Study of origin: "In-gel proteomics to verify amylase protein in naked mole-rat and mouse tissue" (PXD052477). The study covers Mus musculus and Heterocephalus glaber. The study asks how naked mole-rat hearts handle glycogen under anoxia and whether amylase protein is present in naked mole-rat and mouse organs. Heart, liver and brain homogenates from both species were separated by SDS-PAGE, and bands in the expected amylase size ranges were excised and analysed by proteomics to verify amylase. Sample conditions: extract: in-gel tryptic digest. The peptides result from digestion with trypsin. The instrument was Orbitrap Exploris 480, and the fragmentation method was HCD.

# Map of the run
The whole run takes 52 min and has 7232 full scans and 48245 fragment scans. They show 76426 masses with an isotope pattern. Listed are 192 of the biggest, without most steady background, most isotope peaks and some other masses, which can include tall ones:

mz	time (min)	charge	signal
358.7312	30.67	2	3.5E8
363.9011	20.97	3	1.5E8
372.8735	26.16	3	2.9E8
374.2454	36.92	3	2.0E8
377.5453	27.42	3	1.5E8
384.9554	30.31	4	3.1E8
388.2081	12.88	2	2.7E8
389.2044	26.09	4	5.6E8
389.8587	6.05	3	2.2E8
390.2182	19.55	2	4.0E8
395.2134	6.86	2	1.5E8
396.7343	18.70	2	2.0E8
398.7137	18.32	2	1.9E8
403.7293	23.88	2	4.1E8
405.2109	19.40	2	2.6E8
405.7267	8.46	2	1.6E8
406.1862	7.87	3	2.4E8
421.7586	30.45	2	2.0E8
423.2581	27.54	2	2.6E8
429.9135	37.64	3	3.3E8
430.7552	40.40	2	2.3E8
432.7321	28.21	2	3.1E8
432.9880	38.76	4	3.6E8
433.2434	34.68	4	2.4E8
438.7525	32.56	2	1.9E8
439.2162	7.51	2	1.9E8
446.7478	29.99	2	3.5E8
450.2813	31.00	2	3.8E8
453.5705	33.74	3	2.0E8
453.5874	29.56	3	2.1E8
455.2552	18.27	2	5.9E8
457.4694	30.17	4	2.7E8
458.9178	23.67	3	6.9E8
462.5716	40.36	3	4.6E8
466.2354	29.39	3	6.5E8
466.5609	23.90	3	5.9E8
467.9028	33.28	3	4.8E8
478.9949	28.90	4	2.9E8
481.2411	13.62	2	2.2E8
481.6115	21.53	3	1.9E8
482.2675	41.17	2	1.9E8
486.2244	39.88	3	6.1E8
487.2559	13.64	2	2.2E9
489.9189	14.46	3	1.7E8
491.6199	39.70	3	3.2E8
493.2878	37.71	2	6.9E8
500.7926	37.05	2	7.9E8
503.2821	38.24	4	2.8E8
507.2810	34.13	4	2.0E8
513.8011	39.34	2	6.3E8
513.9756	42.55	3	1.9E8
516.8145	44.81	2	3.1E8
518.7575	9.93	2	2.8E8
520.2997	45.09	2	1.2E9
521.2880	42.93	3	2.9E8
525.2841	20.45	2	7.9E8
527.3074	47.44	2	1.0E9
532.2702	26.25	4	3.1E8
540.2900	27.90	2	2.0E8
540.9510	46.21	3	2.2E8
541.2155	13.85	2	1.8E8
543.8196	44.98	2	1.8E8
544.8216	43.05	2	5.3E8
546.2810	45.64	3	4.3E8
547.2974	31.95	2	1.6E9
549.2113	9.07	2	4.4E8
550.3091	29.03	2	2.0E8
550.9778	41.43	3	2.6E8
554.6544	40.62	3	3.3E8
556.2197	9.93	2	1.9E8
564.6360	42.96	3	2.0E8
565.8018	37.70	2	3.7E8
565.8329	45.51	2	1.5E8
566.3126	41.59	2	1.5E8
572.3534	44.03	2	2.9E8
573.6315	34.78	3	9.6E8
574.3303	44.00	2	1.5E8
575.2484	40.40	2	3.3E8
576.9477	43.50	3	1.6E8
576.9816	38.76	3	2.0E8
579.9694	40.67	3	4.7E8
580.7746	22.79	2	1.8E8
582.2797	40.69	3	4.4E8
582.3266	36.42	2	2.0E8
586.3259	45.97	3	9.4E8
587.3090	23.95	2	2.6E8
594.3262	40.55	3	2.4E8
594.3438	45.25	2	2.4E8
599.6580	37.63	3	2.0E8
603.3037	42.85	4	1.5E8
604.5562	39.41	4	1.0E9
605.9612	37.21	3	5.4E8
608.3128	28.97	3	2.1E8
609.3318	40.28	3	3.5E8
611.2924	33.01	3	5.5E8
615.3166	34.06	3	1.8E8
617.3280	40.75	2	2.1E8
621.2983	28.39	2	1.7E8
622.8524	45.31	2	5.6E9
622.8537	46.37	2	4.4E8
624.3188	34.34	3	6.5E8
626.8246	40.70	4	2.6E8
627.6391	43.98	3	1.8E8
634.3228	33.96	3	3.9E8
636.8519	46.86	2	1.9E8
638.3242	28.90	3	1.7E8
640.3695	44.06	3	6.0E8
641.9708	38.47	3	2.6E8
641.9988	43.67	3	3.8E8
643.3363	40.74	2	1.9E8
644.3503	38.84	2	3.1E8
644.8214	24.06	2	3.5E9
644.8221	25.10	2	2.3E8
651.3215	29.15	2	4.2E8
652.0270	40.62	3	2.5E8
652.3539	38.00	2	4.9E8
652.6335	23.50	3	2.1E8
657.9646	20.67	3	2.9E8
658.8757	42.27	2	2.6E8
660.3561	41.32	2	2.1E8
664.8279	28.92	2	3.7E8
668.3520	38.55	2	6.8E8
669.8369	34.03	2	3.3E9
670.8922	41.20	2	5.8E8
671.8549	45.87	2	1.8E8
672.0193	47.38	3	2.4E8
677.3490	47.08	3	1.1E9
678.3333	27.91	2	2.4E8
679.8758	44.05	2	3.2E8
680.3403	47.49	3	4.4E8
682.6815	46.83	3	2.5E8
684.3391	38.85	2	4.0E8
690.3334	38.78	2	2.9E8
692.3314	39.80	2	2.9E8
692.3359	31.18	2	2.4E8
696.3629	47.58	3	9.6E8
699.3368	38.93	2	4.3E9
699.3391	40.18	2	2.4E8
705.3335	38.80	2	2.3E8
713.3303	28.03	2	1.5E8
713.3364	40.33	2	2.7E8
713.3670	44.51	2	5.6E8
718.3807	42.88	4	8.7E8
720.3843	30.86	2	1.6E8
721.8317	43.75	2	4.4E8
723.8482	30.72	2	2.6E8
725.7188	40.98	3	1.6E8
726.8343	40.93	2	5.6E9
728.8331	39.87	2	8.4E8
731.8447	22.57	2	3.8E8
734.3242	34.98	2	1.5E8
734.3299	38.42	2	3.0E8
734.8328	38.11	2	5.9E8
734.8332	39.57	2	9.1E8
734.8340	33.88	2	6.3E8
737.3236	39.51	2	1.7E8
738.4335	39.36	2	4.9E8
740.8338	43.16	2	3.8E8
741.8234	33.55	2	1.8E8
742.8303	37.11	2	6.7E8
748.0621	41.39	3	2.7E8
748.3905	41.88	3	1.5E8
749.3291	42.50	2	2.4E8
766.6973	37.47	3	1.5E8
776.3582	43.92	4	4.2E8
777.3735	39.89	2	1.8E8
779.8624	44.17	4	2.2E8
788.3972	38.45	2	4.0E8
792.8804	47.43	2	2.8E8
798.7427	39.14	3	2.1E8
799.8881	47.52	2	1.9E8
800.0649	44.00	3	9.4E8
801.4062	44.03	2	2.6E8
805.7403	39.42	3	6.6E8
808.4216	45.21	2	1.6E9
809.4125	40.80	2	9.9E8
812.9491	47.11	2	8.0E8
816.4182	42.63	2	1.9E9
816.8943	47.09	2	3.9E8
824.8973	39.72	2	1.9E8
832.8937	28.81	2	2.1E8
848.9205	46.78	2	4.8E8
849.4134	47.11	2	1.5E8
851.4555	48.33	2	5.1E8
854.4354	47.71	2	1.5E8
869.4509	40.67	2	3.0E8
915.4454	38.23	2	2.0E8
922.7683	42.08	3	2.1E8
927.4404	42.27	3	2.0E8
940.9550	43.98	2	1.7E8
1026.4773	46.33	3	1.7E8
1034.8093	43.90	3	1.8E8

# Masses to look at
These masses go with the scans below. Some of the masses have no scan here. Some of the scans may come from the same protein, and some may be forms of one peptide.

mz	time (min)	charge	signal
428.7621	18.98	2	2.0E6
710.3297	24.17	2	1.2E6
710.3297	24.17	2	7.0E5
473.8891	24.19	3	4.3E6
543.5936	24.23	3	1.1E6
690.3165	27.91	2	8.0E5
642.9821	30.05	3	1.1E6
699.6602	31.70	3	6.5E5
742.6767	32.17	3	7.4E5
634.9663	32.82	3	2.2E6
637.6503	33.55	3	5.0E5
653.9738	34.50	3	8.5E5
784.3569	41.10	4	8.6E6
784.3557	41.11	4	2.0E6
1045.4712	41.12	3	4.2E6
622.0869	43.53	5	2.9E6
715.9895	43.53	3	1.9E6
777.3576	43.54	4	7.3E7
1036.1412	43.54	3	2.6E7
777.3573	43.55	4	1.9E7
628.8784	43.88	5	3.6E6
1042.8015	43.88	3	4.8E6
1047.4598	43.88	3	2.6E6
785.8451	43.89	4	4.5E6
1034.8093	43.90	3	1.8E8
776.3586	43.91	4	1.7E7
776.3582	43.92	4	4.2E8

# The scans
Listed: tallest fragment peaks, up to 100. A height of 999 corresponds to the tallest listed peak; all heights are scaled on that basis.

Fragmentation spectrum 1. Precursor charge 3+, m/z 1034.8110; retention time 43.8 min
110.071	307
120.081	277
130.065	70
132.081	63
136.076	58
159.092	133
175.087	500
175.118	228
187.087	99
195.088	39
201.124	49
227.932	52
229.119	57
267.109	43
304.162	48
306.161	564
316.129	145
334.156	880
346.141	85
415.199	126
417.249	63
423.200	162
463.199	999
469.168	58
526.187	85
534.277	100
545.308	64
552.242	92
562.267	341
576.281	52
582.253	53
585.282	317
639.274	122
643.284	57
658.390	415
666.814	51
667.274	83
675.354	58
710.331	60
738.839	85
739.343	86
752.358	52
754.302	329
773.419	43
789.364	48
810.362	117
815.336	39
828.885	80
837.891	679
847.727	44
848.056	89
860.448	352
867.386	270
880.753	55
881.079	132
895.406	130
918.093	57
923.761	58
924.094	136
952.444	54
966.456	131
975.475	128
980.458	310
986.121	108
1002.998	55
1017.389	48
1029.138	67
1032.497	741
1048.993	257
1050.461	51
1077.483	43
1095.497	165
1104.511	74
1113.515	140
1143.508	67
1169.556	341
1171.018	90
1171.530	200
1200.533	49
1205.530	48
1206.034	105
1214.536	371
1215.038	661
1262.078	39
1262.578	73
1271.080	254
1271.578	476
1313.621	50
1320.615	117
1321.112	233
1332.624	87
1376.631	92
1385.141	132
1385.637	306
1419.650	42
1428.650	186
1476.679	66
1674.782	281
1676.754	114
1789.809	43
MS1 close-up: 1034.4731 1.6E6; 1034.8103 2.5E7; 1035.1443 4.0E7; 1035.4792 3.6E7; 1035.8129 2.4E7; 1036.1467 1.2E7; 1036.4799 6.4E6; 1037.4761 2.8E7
Call: FWEVISDEHGIDPTGSYHGDSDLQLER
Certainty: almost certain, 99%
What each peak is:
* 175.118 = y1
* 304.162 = y2
* 417.249 = y3
* 545.308 = y4
* 658.390 = y5
* 773.419 = y6
* 860.448 = y7
* 975.475 = y8
* 1032.497 = y9
* 1169.556 = y10
* 585.282 = y10²⁺
* 1332.624 = y11
* 666.814 = y11²⁺
* 1419.650 = y12
* 710.331 = y12²⁺
* 1476.679 = y13
* 738.839 = y13²⁺
* 789.364 = y14²⁺
* 1674.782 = y15
* 837.891 = y15²⁺
* 1789.809 = y16
* 895.406 = y16²⁺
* 980.458 = y18²⁺
* 1048.993 = y19²⁺
* 1113.515 = y20²⁺
* 1171.018 = y21²⁺
* 1214.536 = y22²⁺
* 1271.080 = y23²⁺
* 1320.615 = y24²⁺
* 1385.141 = y25²⁺
* 923.761 = y25³⁺
* 334.156 = b2
* 463.199 = b3
* 562.267 = b4
* 675.354 = b5
* 1143.508 = b9
* 1200.533 = b10
* 1313.621 = b11
* 1428.650 = b12
* 576.281 = y10-H2O²⁺
* 828.885 = y15-H2O²⁺
* 1104.511 = y20-H2O²⁺
* 1205.530 = y22-H2O²⁺
* 1206.034 = y22-NH3²⁺
* 1262.078 = y23-H2O²⁺
* 1262.578 = y23-NH3²⁺
* 1376.631 = y25-NH3²⁺
* 306.161 = a2
* 1029.138 = prec-NH3³⁺
* 195.088 = internal HG
* 201.124 = internal IS
* 229.119 = internal EV
* 267.109 = internal EH
* 316.129 = internal WE
* 415.199 = internal WEV
* 423.200 = internal HGID
* 469.168 = internal SDEH
* 643.284 = internal PTGSYH
* 110.071 = imm H
* 120.081 = imm F
* 136.076 = imm Y
* 159.092 = imm W
* 739.343 = y13²⁺ isotope
* 924.094 = y25³⁺ isotope
* 1171.530 = y21²⁺ isotope
* 1215.038 = y22²⁺ isotope
* 1271.578 = y23²⁺ isotope
* 1321.112 = y24²⁺ isotope
* 1385.637 = y25²⁺ isotope

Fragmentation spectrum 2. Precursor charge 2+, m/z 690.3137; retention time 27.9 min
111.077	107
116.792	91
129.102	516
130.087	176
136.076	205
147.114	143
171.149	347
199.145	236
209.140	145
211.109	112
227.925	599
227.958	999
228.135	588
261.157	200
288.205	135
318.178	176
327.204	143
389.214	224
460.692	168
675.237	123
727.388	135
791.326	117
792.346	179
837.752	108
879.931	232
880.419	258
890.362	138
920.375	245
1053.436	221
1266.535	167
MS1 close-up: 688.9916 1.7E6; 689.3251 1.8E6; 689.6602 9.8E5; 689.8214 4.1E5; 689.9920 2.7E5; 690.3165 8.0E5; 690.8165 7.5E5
Call: INVYYNEAAGNK, carrying an aluminium ion in place of three protons (+23.958 Da) at an undetermined site
Certainty: highly likely, 90%
What each peak is:
* 147.114 = y1
* 261.157 = y2
* 318.178 = y3
* 389.214 = y4
* 890.362 = y8
* 1053.436 = y9
* 1266.535 = y11
* 228.135 = b2
* 327.204 = b3
* 920.375 = b7
* 129.102 = y1-H2O
* 130.087 = y1-NH3
* 211.109 = b2-NH3
* 136.076 = imm Y

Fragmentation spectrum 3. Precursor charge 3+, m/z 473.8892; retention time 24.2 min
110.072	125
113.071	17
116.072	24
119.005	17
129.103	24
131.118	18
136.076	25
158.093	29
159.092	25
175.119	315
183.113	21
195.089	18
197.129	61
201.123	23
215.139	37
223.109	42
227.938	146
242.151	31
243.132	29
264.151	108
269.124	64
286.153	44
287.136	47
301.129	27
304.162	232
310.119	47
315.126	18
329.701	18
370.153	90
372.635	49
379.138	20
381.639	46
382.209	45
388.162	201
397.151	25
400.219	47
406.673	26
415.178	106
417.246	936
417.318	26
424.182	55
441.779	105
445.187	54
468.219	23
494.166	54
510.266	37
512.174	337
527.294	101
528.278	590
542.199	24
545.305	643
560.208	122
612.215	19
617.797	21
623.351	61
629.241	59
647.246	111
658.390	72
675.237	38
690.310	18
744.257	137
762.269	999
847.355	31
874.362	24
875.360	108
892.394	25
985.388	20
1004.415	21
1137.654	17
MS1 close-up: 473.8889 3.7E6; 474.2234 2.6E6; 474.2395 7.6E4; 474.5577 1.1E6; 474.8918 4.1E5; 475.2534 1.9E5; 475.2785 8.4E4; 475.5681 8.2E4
Against scan 1, the neutral mass is about 1682.77 Da lighter. Recurring here: that scan's y1, y2, y3, y4 and y5.
Call: SYHGDSDLQLER
Certainty: almost certain, 99%
What each peak is:
* 175.119 = y1
* 304.162 = y2
* 417.246 = y3
* 545.305 = y4
* 658.390 = y5
* 329.701 = y5²⁺
* 388.162 = b3
* 445.187 = b4
* 560.208 = b5
* 647.246 = b6
* 762.269 = b7
* 381.639 = b7²⁺
* 875.360 = b8
* 158.093 = y1-NH3
* 286.153 = y2-H2O
* 287.136 = y2-NH3
* 400.219 = y3-NH3
* 527.294 = y4-H2O
* 528.278 = y4-NH3
* 264.151 = y4-H2O²⁺
* 370.153 = b3-H2O
* 542.199 = b5-H2O
* 744.257 = b7-H2O
* 372.635 = b7-H2O²⁺
* 223.109 = a2
* 847.355 = a8
* 468.219 = prec-NH3³⁺
* 195.089 = internal HG
* 242.151 = internal LQ
* 301.129 = internal YH
* 110.072 = imm H
* 136.076 = imm Y

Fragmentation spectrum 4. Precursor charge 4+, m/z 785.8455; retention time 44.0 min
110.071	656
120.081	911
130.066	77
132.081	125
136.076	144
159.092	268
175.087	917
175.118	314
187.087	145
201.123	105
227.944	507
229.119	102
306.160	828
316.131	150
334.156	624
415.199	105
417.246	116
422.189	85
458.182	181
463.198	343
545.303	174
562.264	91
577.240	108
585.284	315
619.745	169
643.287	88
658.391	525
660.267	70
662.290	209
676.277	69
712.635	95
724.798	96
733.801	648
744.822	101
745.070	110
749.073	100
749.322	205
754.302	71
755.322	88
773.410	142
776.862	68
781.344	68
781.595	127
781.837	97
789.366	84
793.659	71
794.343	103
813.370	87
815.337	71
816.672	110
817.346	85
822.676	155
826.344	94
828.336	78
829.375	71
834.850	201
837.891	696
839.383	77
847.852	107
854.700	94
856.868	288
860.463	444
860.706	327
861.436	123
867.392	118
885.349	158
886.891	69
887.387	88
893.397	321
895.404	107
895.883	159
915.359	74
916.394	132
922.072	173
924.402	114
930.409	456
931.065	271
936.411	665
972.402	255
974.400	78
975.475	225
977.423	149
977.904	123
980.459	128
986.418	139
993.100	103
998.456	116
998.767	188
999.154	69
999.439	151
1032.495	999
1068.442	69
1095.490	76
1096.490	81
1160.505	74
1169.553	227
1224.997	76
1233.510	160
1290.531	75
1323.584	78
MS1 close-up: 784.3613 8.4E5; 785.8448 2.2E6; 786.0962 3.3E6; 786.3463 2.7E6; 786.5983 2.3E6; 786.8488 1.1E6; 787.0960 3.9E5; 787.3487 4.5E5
Relative to scan 1, the neutral mass is about 37.94 Da heavier. Shared peaks include that scan's y8, y9, y10, y10²⁺, y14²⁺, y15²⁺, y16²⁺ and y18²⁺. Shifted by that mass, divided by the ion's charge: that scan's y22²⁺ to 1233.510, y25³⁺ to 936.411.
Call: FWEVISDEHGIDPTGSYHGDSDLQLER and a calcium ion in place of two protons (+37.947 Da), position not fixed by the fragments
Certainty: highly likely, 90%
What each peak is:
* 175.118 = y1
* 417.246 = y3
* 545.303 = y4
* 658.391 = y5
* 773.410 = y6
* 975.475 = y8
* 1032.495 = y9
* 1169.553 = y10
* 585.284 = y10²⁺
* 789.366 = y14²⁺
* 837.891 = y15²⁺
* 895.404 = y16²⁺
* 980.459 = y18²⁺
* 793.659 = y21³⁺
* 1233.510 = y22²⁺
* 822.676 = y22³⁺
* 893.397 = y24³⁺
* 936.411 = y25³⁺
* 749.073 = y26⁴⁺
* 334.156 = b2
* 463.198 = b3
* 562.264 = b4
* 915.359 = b7
* 619.745 = b10²⁺
* 676.277 = b11²⁺
* 733.801 = b12²⁺
* 986.418 = b17²⁺
* 828.336 = b22³⁺
* 829.375 = y15-NH3²⁺
* 886.891 = y16-NH3²⁺
* 1224.997 = y22-NH3²⁺
* 724.798 = b12-H2O²⁺
* 895.883 = b16-H2O²⁺
* 306.160 = a2
* 781.344 = prec-H2O⁴⁺
* 781.595 = prec-NH3⁴⁺
* 201.123 = internal IS
* 229.119 = internal EV
* 316.131 = internal WE
* 415.199 = internal WEV
* 643.287 = internal PTGSYH
* 110.071 = imm H
* 120.081 = imm F
* 136.076 = imm Y
* 159.092 = imm W
* 749.322 = y26⁴⁺ isotope
* 887.387 = y16-NH3²⁺ isotope

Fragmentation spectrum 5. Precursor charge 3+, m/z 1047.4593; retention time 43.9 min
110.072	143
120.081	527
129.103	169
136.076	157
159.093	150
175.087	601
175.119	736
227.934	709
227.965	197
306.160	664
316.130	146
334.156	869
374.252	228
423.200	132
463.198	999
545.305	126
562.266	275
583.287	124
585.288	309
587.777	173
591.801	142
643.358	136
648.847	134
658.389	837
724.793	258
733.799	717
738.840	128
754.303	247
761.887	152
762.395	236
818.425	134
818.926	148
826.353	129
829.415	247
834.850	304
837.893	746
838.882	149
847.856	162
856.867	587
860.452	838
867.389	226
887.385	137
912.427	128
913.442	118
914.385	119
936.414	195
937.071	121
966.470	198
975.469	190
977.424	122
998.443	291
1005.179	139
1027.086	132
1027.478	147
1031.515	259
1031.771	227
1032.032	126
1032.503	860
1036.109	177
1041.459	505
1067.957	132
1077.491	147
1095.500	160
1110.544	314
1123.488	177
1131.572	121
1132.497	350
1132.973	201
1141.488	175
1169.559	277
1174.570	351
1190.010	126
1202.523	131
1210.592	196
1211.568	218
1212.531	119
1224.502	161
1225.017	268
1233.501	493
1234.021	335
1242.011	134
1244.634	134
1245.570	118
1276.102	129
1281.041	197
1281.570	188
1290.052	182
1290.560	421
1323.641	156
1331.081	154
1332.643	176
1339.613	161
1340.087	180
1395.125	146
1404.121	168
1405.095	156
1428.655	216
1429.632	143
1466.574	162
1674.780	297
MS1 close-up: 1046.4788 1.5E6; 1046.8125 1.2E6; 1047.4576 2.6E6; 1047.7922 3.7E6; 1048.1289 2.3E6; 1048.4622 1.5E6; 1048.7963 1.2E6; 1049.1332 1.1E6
Same neutral mass as scan 4, at another charge and at about the same time. A modification may sit on another residue here, which would move the fragments between the two sites. The peaks in common include that scan's y5, y8, y9, y10, y10²⁺, y15²⁺, y22²⁺ and y25³⁺.
Call: FWEVISDEHGIDPTGSYHGDSDLQLER plus a calcium ion in place of two protons (+37.947 Da), site not determined
Certainty: highly likely, 90%
What each peak is:
* 175.119 = y1
* 545.305 = y4
* 658.389 = y5
* 860.452 = y7
* 975.469 = y8
* 1032.503 = y9
* 1169.559 = y10
* 585.288 = y10²⁺
* 1332.643 = y11
* 738.840 = y13²⁺
* 1674.780 = y15
* 837.893 = y15²⁺
* 914.385 = y16²⁺
* 1067.957 = y19²⁺
* 1132.497 = y20²⁺
* 1190.010 = y21²⁺
* 1233.501 = y22²⁺
* 1290.052 = y23²⁺
* 1404.121 = y25²⁺
* 936.414 = y25³⁺
* 998.443 = y26³⁺
* 334.156 = b2
* 463.198 = b3
* 562.266 = b4
* 762.395 = b6
* 1466.574 = b12
* 733.799 = b12²⁺
* 1242.011 = b22²⁺
* 1123.488 = y20-H2O²⁺
* 1224.502 = y22-H2O²⁺
* 1225.017 = y22-NH3²⁺
* 1281.041 = y23-H2O²⁺
* 1331.081 = y24-NH3²⁺
* 1395.125 = y25-H2O²⁺
* 724.793 = b12-H2O²⁺
* 306.160 = a2
* 1041.459 = prec-H2O³⁺
* 316.130 = internal WE
* 110.072 = imm H
* 120.081 = imm F
* 136.076 = imm Y
* 159.093 = imm W
* 1290.560 = y23²⁺ isotope

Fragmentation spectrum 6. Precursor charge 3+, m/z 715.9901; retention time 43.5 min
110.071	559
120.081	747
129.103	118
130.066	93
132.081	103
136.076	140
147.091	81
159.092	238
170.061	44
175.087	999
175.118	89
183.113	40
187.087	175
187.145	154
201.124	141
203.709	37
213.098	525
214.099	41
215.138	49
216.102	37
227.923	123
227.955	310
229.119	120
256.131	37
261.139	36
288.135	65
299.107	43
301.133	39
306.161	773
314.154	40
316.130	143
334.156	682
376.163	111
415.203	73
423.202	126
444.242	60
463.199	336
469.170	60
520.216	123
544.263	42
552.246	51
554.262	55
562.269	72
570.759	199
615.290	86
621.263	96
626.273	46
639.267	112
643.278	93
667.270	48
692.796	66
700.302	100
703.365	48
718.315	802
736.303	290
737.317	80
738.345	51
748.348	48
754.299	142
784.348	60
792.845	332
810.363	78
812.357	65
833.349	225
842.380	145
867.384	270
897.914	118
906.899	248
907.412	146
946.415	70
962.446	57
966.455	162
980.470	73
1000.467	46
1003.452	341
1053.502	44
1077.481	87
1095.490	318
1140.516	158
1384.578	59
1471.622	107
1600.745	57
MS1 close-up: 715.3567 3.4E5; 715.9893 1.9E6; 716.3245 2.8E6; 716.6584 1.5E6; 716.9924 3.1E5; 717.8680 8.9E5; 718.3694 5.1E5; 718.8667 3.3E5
Compared with scan 1, the neutral mass is about 956.46 Da lighter. The peaks in common include that scan's b2, b3 and b4. Moved by the same mass: that scan's y10 to 213.098 (y2 here), y11 to 376.163 (y3 here), y13 to 520.216 (y5 here), y15 to 718.315 (y7 here), y16 to 833.349 (y8 here).
Call: FWEVISDEHGIDPTGSYHG
Certainty: almost certain, 99%
What each peak is:
* 213.098 = y2
* 376.163 = y3
* 520.216 = y5
* 621.263 = y6
* 718.315 = y7
* 833.349 = y8
* 946.415 = y9
* 1003.452 = y10
* 1140.516 = y11
* 570.759 = y11²⁺
* 1384.578 = y13
* 692.796 = y13²⁺
* 1471.622 = y14
* 736.303 = y14²⁺
* 792.845 = y15²⁺
* 906.899 = y17²⁺
* 334.156 = b2
* 463.199 = b3
* 562.269 = b4
* 842.380 = b15²⁺
* 700.302 = y7-H2O
* 626.273 = y12-H2O²⁺
* 897.914 = y17-H2O²⁺
* 544.263 = b4-H2O
* 306.161 = a2
* 183.113 = internal IS-H2O
* 201.124 = internal IS
* 229.119 = internal EV
* 256.131 = internal PTG
* 288.135 = internal WE-CO
* 301.133 = internal YH
* 316.130 = internal WE
* 423.202 = internal HGID
* 469.170 = internal SDEH
* 110.071 = imm H
* 120.081 = imm F
* 136.076 = imm Y
* 159.092 = imm W

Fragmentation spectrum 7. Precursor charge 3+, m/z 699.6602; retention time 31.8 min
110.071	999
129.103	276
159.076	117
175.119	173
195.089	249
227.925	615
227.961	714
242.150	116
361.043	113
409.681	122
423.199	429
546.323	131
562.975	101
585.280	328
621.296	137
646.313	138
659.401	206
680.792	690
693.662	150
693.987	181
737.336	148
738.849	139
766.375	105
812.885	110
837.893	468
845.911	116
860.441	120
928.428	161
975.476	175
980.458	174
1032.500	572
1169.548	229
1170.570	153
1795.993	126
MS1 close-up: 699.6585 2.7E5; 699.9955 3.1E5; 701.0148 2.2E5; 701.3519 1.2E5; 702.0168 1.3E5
Against scan 1, this peptide measures about 1005.45 Da lighter. Recurring here: that scan's y7, y8, y9, y10, y10²⁺, y13²⁺, y15²⁺ and y18²⁺. Shifted by that mass: that scan's b12 to 423.199 (b4 here).
Call: HGIDPTGSYHGDSDLQLER
Certainty: almost certain, 99%
What each peak is:
* 175.119 = y1
* 860.441 = y7
* 975.476 = y8
* 1032.500 = y9
* 1169.548 = y10
* 585.280 = y10²⁺
* 738.849 = y13²⁺
* 837.893 = y15²⁺
* 980.458 = y18²⁺
* 195.089 = b2
* 423.199 = b4
* 621.296 = b6
* 928.428 = b9
* 693.662 = prec-H2O³⁺
* 693.987 = prec-NH3³⁺
* 159.076 = internal TG
* 242.150 = internal LQ
* 110.071 = imm H

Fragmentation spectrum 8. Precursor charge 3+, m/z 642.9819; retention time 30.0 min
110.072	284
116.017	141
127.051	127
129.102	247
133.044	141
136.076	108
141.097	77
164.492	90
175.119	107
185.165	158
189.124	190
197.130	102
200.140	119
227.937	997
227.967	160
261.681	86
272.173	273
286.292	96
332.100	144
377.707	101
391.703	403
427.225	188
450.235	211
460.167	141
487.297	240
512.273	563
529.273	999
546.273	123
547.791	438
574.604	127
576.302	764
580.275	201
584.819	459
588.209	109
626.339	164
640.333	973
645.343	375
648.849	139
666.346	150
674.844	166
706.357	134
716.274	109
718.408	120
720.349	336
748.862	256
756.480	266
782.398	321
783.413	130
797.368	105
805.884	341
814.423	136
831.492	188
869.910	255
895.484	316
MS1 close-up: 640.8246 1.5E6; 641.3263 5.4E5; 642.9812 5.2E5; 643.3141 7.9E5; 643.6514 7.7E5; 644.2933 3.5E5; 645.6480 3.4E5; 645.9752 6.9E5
Call: M[Oxidation]REIVHIQAGQC[Carbamidomethyl]GNQIG
Certainty: about even, 50%
Could also be: M[Oxidation]REIVHLQAGQC[Carbamidomethyl]GNQIG (about even, 50%)
I/L variants: identical fragment masses.
What each peak is, assuming the first:
* 189.124 = y2
* 546.273 = b4
* 645.343 = b5
* 782.398 = b6
* 391.703 = b6²⁺
* 895.484 = b7
* 512.273 = b8²⁺
* 547.791 = b9²⁺
* 576.302 = b10²⁺
* 640.333 = b11²⁺
* 720.349 = b12²⁺
* 748.862 = b13²⁺
* 805.884 = b14²⁺
* 869.910 = b15²⁺
* 797.368 = b14-NH3²⁺
* 110.072 = imm H
* 133.044 = imm C(cam)

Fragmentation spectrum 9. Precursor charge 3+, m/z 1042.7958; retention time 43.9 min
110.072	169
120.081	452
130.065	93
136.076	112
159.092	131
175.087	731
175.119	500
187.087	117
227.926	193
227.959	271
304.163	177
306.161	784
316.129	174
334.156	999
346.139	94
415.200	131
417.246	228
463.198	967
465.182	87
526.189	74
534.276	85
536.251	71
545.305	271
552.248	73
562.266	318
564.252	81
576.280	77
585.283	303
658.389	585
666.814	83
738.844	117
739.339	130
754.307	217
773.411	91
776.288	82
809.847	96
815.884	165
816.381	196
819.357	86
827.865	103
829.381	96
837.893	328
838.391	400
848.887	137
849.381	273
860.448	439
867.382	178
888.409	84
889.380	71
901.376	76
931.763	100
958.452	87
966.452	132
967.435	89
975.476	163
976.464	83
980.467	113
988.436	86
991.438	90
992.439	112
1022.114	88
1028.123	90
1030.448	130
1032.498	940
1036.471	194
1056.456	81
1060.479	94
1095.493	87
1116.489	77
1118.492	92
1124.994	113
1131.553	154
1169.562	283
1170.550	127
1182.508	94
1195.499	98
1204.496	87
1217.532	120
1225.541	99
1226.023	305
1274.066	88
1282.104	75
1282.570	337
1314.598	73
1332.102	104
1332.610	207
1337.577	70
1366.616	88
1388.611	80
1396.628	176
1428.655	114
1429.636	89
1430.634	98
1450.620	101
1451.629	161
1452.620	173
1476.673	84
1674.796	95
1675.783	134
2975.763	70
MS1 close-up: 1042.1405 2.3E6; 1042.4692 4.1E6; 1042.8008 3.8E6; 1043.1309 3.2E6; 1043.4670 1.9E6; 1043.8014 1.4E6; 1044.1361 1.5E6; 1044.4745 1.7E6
Relative to scan 1, the neutral mass is about 23.95 Da heavier. The peaks in common include scan 1's y10, y10²⁺, y11, y11²⁺, y13, y13²⁺, y15²⁺ and y18²⁺. Shifted by that mass: scan 1's b11 to 1337.577.
Call: FWEVISDEHGIDPTGSYHGDSDLQLER and an aluminium ion in place of three protons (+23.958 Da), position not fixed by the fragments
Certainty: highly likely, 90%
What each peak is:
* 175.119 = y1
* 304.163 = y2
* 417.246 = y3
* 545.305 = y4
* 658.389 = y5
* 773.411 = y6
* 860.448 = y7
* 975.476 = y8
* 1032.498 = y9
* 1169.562 = y10
* 585.283 = y10²⁺
* 1332.610 = y11
* 666.814 = y11²⁺
* 1476.673 = y13
* 738.844 = y13²⁺
* 837.893 = y15²⁺
* 980.467 = y18²⁺
* 334.156 = b2
* 463.198 = b3
* 562.266 = b4
* 901.376 = b7
* 1337.577 = b11
* 958.452 = y8-NH3
* 576.280 = y10-H2O²⁺
* 1314.598 = y11-H2O
* 829.381 = y15-NH3²⁺
* 1274.066 = y23-H2O²⁺
* 1388.611 = y25-NH3²⁺
* 306.161 = a2
* 534.276 = a4
* 316.129 = internal WE
* 415.200 = internal WEV
* 110.072 = imm H
* 120.081 = imm F
* 136.076 = imm Y
* 159.092 = imm W
* 739.339 = y13²⁺ isotope
* 838.391 = y15²⁺ isotope

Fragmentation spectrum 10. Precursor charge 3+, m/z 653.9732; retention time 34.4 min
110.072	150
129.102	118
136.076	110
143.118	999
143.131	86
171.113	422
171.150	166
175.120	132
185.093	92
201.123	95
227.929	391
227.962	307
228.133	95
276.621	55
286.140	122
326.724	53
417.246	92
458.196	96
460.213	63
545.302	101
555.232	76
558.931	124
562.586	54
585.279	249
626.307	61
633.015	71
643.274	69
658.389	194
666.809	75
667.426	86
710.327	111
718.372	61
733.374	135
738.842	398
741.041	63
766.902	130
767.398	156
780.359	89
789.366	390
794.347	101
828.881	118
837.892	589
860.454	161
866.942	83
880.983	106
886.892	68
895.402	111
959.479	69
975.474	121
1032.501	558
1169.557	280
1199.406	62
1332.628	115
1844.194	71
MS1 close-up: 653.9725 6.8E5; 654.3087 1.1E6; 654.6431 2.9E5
Against scan 7, this peptide measures about 137.06 Da lighter. The peaks in common include that scan's y1, y7, y8, y9, y10, y10²⁺, y13²⁺ and y15²⁺. Shifted by that mass: scan 7's b4 to 286.140 (b3 here).
Call: GIDPTGSYHGDSDLQLER
Certainty: almost certain, 99%
What each peak is:
* 175.120 = y1
* 417.246 = y3
* 545.302 = y4
* 658.389 = y5
* 860.454 = y7
* 975.474 = y8
* 1032.501 = y9
* 1169.557 = y10
* 585.279 = y10²⁺
* 1332.628 = y11
* 666.809 = y11²⁺
* 710.327 = y12²⁺
* 738.842 = y13²⁺
* 789.366 = y14²⁺
* 837.892 = y15²⁺
* 558.931 = y15³⁺
* 895.402 = y16²⁺
* 171.113 = b2
* 286.140 = b3
* 828.881 = b16²⁺
* 780.359 = y14-H2O²⁺
* 886.892 = y16-NH3²⁺
* 143.118 = a2
* 110.072 = imm H
* 136.076 = imm Y

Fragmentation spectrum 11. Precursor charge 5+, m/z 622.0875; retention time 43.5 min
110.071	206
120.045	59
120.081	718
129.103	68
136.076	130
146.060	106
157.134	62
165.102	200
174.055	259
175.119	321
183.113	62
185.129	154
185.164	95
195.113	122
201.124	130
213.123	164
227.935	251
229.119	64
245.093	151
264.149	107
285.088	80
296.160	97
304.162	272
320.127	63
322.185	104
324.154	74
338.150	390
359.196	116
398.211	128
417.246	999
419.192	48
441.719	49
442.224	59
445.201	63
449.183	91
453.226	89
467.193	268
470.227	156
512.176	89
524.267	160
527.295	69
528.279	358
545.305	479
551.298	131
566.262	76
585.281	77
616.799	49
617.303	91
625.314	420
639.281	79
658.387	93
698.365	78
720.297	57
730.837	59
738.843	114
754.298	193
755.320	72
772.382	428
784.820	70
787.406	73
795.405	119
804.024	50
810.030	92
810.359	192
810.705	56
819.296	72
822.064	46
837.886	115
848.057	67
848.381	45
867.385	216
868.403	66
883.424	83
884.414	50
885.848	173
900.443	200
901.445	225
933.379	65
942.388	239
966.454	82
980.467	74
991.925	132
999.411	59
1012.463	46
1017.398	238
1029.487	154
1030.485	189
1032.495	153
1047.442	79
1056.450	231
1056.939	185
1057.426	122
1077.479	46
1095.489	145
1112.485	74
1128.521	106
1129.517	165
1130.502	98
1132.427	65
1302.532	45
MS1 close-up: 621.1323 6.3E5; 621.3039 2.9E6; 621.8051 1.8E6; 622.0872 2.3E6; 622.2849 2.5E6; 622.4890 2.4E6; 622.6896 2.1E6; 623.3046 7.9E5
Relative to scan 1, this peptide measures about 3.99 Da heavier. Shared peaks include that scan's y3, y4, y5, y9, y10²⁺, y13²⁺, y15²⁺ and y18²⁺. Shifted by that mass: scan 1's b2 to 338.150, b3 to 467.193, b4 to 566.262.
Call: FW[Trp->Kynurenin]EVISDEHGIDPTGSYHGDSDLQLER
Certainty: highly likely, 90%
What each peak is:
* 175.119 = y1
* 304.162 = y2
* 417.246 = y3
* 545.305 = y4
* 658.387 = y5
* 1032.495 = y9
* 585.281 = y10²⁺
* 738.843 = y13²⁺
* 837.886 = y15²⁺
* 980.467 = y18²⁺
* 810.030 = y22³⁺
* 338.150 = b2
* 467.193 = b3
* 566.262 = b4
* 527.295 = y4-H2O
* 528.279 = y4-NH3
* 264.149 = y4-H2O²⁺
* 449.183 = b3-H2O
* 419.192 = internal W[Trp->Kynurenin]EV
* 110.071 = imm H
* 120.081 = imm F
* 136.076 = imm Y
* 810.359 = y22³⁺ isotope

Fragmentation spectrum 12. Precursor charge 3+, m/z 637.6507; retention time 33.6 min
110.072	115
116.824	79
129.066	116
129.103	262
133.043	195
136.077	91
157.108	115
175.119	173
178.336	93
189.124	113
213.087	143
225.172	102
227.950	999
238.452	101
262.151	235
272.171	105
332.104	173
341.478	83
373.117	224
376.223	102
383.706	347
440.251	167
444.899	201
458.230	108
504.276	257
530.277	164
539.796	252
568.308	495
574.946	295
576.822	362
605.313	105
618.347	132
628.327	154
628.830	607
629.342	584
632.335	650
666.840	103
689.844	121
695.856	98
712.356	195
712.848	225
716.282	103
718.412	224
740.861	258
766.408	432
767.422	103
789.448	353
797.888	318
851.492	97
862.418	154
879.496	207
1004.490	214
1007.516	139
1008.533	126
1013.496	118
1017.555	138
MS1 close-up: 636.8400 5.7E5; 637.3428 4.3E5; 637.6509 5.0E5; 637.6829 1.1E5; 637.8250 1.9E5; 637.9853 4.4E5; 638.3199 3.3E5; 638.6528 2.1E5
Call: MREIVHIQAGQC[Carbamidomethyl]GNQIG
Certainty: about even, 50%
Could also be: MREIVHLQAGQC[Carbamidomethyl]GNQIG (about even, 50%)
I/L variants: identical fragment masses.
What each peak is, assuming the first:
* 189.124 = y2
* 530.277 = b4
* 629.342 = b5
* 766.408 = b6
* 383.706 = b6²⁺
* 879.496 = b7
* 440.251 = b7²⁺
* 504.276 = b8²⁺
* 539.796 = b9²⁺
* 568.308 = b10²⁺
* 632.335 = b11²⁺
* 712.356 = b12²⁺
* 740.861 = b13²⁺
* 797.888 = b14²⁺
* 851.492 = a7
* 332.104 = internal C[Carbamidomethyl]GN
* 110.072 = imm H
* 133.043 = imm C(cam)

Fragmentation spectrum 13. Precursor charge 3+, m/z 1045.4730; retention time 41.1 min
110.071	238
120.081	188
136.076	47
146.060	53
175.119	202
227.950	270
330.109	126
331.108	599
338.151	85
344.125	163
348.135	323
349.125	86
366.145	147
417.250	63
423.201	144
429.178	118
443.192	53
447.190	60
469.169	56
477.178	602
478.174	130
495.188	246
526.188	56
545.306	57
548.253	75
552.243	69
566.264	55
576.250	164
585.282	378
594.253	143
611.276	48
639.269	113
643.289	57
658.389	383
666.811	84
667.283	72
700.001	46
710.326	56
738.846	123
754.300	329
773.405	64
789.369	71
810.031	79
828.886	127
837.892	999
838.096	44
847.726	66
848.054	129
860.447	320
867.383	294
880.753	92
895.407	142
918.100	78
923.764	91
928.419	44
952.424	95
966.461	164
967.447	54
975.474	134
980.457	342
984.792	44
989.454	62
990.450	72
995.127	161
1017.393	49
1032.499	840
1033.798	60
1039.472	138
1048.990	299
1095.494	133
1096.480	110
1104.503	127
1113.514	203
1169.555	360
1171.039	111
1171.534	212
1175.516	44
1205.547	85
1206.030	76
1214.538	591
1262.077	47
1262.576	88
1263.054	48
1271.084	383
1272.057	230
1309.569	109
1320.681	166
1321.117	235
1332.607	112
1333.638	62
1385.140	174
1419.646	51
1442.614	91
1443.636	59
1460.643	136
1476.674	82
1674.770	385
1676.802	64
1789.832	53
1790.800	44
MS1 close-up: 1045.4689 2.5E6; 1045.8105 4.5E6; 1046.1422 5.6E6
Compared with scan 1, this peptide measures about 31.99 Da heavier. Shared peaks include scan 1's y18²⁺, y19²⁺, y20²⁺, y21²⁺, y22²⁺, y23²⁺, y25²⁺ and y25³⁺. Moved by the same mass: scan 1's b2 to 366.145, b3 to 495.188, b4 to 594.253, b9 to 1175.516, b12 to 1460.643.
Call: FW[Dioxidation]EVISDEHGIDPTGSYHGDSDLQLER
Certainty: highly likely, 90%
What each peak is:
* 175.119 = y1
* 417.250 = y3
* 545.306 = y4
* 658.389 = y5
* 773.405 = y6
* 860.447 = y7
* 975.474 = y8
* 1032.499 = y9
* 1169.555 = y10
* 585.282 = y10²⁺
* 1332.607 = y11
* 666.811 = y11²⁺
* 1419.646 = y12
* 710.326 = y12²⁺
* 1476.674 = y13
* 738.846 = y13²⁺
* 789.369 = y14²⁺
* 1674.770 = y15
* 837.892 = y15²⁺
* 1789.832 = y16
* 895.407 = y16²⁺
* 980.457 = y18²⁺
* 1048.990 = y19²⁺
* 1113.514 = y20²⁺
* 1171.039 = y21²⁺
* 1214.538 = y22²⁺
* 1271.084 = y23²⁺
* 1385.140 = y25²⁺
* 923.764 = y25³⁺
* 366.145 = b2
* 495.188 = b3
* 594.253 = b4
* 1175.516 = b9
* 1460.643 = b12
* 828.886 = y15-H2O²⁺
* 1104.503 = y20-H2O²⁺
* 1205.547 = y22-H2O²⁺
* 1206.030 = y22-NH3²⁺
* 1262.077 = y23-H2O²⁺
* 1262.576 = y23-NH3²⁺
* 348.135 = b2-H2O
* 477.178 = b3-H2O
* 576.250 = b4-H2O
* 1442.614 = b12-H2O
* 338.151 = a2
* 566.264 = a4
* 1039.472 = prec-H2O³⁺
* 423.201 = internal HGID
* 429.178 = internal W[Dioxidation]EV-H2O
* 447.190 = internal W[Dioxidation]EV
* 469.169 = internal SDEH
* 643.289 = internal PTGSYH
* 110.071 = imm H
* 120.081 = imm F
* 136.076 = imm Y
* 1171.534 = y21²⁺ isotope

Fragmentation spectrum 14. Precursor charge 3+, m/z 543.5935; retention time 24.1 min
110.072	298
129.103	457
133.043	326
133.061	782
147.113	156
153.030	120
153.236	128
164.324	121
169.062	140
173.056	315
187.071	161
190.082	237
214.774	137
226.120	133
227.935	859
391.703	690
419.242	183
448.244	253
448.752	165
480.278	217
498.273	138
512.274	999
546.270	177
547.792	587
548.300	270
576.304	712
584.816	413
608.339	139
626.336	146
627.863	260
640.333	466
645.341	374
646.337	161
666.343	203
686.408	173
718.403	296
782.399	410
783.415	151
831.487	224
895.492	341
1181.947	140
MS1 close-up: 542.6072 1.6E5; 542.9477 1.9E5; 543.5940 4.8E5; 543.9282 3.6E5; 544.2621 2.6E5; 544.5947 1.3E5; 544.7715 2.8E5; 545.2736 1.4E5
Call: M[Oxidation]REIVHIQAGQC[Carbamidomethyl]GN
Certainty: about even, 50%
Could also be: M[Oxidation]REIVHLQAGQC[Carbamidomethyl]GN (about even, 50%)
I/L variants: identical fragment masses.
What each peak is, assuming the first:
* 133.061 = y1
* 190.082 = y2
* 546.270 = b4
* 645.341 = b5
* 782.399 = b6
* 391.703 = b6²⁺
* 448.244 = b7²⁺
* 512.274 = b8²⁺
* 547.792 = b9²⁺
* 576.304 = b10²⁺
* 640.333 = b11²⁺
* 173.056 = y2-NH3
* 718.403 = b6-CH4SO
* 831.487 = b7-CH4SO
* 110.072 = imm H
* 133.043 = imm C(cam)

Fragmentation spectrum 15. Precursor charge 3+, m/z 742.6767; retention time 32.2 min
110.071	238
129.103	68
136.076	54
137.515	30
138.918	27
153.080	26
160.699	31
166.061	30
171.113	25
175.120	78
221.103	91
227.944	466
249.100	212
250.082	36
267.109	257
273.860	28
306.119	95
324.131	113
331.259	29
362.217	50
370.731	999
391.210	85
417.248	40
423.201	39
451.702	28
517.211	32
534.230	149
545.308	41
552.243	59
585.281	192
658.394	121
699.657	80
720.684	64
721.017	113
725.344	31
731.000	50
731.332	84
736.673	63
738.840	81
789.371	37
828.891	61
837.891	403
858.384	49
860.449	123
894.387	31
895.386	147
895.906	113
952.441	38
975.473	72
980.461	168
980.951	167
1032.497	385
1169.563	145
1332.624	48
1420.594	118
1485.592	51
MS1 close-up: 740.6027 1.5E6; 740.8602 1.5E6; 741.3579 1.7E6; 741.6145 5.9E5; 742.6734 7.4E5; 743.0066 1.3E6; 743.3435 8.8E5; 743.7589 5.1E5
Against scan 7, the neutral mass is about 129.05 Da heavier. Recurring here: that scan's y7, y8, y9, y10, y10²⁺, y13²⁺, y15²⁺ and y18²⁺. Shifted by that mass: scan 7's b2 to 324.131 (b3 here), b4 to 552.243 (b5 here).
Call: EHGIDPTGSYHGDSDLQLER
Certainty: almost certain, 99%
What each peak is:
* 175.120 = y1
* 417.248 = y3
* 545.308 = y4
* 658.394 = y5
* 860.449 = y7
* 975.473 = y8
* 1032.497 = y9
* 1169.563 = y10
* 585.281 = y10²⁺
* 1332.624 = y11
* 738.840 = y13²⁺
* 789.371 = y14²⁺
* 837.891 = y15²⁺
* 980.461 = y18²⁺
* 699.657 = y19³⁺
* 267.109 = b2
* 324.131 = b3
* 552.243 = b5
* 894.387 = b9
* 828.891 = y15-H2O²⁺
* 249.100 = b2-H2O
* 306.119 = b3-H2O
* 534.230 = b5-H2O
* 736.673 = prec-H2O³⁺
* 171.113 = internal GI
* 423.201 = internal HGID
* 110.071 = imm H
* 136.076 = imm Y

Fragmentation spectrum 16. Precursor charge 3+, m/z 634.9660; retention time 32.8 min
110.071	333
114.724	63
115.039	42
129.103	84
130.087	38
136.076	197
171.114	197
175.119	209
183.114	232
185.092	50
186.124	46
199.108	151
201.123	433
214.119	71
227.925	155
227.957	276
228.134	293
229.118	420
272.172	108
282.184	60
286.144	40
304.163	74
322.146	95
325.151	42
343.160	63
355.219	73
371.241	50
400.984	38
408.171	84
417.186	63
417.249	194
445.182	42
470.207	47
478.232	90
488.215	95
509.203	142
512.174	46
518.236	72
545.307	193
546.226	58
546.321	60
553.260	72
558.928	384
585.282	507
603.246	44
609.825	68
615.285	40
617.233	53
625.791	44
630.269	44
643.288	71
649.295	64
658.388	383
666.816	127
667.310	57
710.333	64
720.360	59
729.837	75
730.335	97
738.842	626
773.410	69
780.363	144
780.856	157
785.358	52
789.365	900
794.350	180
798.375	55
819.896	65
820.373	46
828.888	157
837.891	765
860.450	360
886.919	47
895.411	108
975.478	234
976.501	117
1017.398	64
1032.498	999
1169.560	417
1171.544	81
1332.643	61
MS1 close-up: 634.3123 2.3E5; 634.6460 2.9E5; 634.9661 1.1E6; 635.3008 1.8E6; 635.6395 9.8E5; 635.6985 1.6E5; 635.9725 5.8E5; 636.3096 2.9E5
Compared with scan 10, the neutral mass is about 57.02 Da lighter. Shared peaks include that scan's y10²⁺, y11²⁺, y12²⁺, y13²⁺, y14²⁺, y15²⁺, y15³⁺ and y16²⁺. Shifted by that mass: scan 10's b3 to 229.118 (b2 here).
Call: IDPTGSYHGDSDLQLER
Certainty: almost certain, 99%
What each peak is:
* 175.119 = y1
* 304.163 = y2
* 417.249 = y3
* 545.307 = y4
* 658.388 = y5
* 773.410 = y6
* 860.450 = y7
* 975.478 = y8
* 1032.498 = y9
* 1169.560 = y10
* 585.282 = y10²⁺
* 666.816 = y11²⁺
* 710.333 = y12²⁺
* 738.842 = y13²⁺
* 789.365 = y14²⁺
* 837.891 = y15²⁺
* 558.928 = y15³⁺
* 895.411 = y16²⁺
* 229.118 = b2
* 729.837 = y13-H2O²⁺
* 730.335 = y13-NH3²⁺
* 780.363 = y14-H2O²⁺
* 780.856 = y14-NH3²⁺
* 828.888 = y15-H2O²⁺
* 553.260 = b6-H2O
* 201.123 = a2
* 171.114 = internal PT-CO
* 199.108 = internal PT
* 343.160 = internal PTGS
* 445.182 = internal GSYH
* 643.288 = internal PTGSYH
* 110.071 = imm H
* 136.076 = imm Y

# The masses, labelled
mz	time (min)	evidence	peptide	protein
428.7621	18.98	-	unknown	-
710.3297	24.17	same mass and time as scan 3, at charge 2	SYHGDSDLQLER	Tubb2a (or a close relative)
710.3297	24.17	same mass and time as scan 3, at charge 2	SYHGDSDLQLER	Tubb2a (or a close relative)
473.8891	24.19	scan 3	SYHGDSDLQLER	Tubb2a (or a close relative)
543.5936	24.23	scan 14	M[Oxidation]REIVHIQAGQC[Carbamidomethyl]GN (I or L uncertain)	Tubb2a (or a close relative)
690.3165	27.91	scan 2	INVYYNEAAGNK, carrying an aluminium ion in place of three protons (+23.958 Da) at an undetermined site	Tubb2a
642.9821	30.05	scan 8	M[Oxidation]REIVHIQAGQC[Carbamidomethyl]GNQIG (I or L uncertain)	Tubb2a (or a close relative)
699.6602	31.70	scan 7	HGIDPTGSYHGDSDLQLER	Tubb2a (or a close relative)
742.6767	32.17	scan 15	EHGIDPTGSYHGDSDLQLER	Tubb2a (or a close relative)
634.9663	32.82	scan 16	IDPTGSYHGDSDLQLER	Tubb2a (or a close relative)
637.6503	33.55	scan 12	MREIVHIQAGQC[Carbamidomethyl]GNQIG (I or L uncertain)	Tubb2a (or a close relative)
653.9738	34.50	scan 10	GIDPTGSYHGDSDLQLER	Tubb2a (or a close relative)
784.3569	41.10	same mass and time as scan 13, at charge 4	FW[Dioxidation]EVISDEHGIDPTGSYHGDSDLQLER	Tubb2a (or a close relative)
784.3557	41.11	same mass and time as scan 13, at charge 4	FW[Dioxidation]EVISDEHGIDPTGSYHGDSDLQLER	Tubb2a (or a close relative)
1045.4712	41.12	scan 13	FW[Dioxidation]EVISDEHGIDPTGSYHGDSDLQLER	Tubb2a (or a close relative)
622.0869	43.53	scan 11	FW[Trp->Kynurenin]EVISDEHGIDPTGSYHGDSDLQLER	Tubb2a (or a close relative)
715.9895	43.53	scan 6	FWEVISDEHGIDPTGSYHG	Tubb2a (or a close relative)
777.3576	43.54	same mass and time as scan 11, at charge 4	FW[Trp->Kynurenin]EVISDEHGIDPTGSYHGDSDLQLER	Tubb2a (or a close relative)
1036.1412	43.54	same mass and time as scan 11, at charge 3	FW[Trp->Kynurenin]EVISDEHGIDPTGSYHGDSDLQLER	Tubb2a (or a close relative)
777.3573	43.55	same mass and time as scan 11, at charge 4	FW[Trp->Kynurenin]EVISDEHGIDPTGSYHGDSDLQLER	Tubb2a (or a close relative)
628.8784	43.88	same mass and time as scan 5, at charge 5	FWEVISDEHGIDPTGSYHGDSDLQLER, carrying a calcium ion in place of two protons (+37.947 Da) at an undetermined site	Tubb2a (or a close relative)
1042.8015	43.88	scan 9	FWEVISDEHGIDPTGSYHGDSDLQLER with an aluminium ion in place of three protons (+23.958 Da) (unlocalised)	Tubb2a (or a close relative)
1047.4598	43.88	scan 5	FWEVISDEHGIDPTGSYHGDSDLQLER with a calcium ion in place of two protons (+37.947 Da); the site is not settled	Tubb2a (or a close relative)
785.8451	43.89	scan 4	FWEVISDEHGIDPTGSYHGDSDLQLER and a calcium ion in place of two protons (+37.947 Da), position not fixed by the fragments	Tubb2a (or a close relative)
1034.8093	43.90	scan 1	FWEVISDEHGIDPTGSYHGDSDLQLER	Tubb2a (or a close relative)
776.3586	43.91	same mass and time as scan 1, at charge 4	FWEVISDEHGIDPTGSYHGDSDLQLER	Tubb2a (or a close relative)
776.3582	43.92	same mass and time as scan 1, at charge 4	FWEVISDEHGIDPTGSYHGDSDLQLER	Tubb2a (or a close relative)

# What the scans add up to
- Scans 1, 2, 3, 4, 5, 6, 7, 8, 9, 10, 11, 12, 13, 14, 15 and 16: 10 peptides of Tubulin beta-2A chain (Tubb2a, Q7TMM9, Mus musculus). These scans cover residues 1-17 and 20-58 of its 445 residues. 9 of the peptides could also come from a close relative.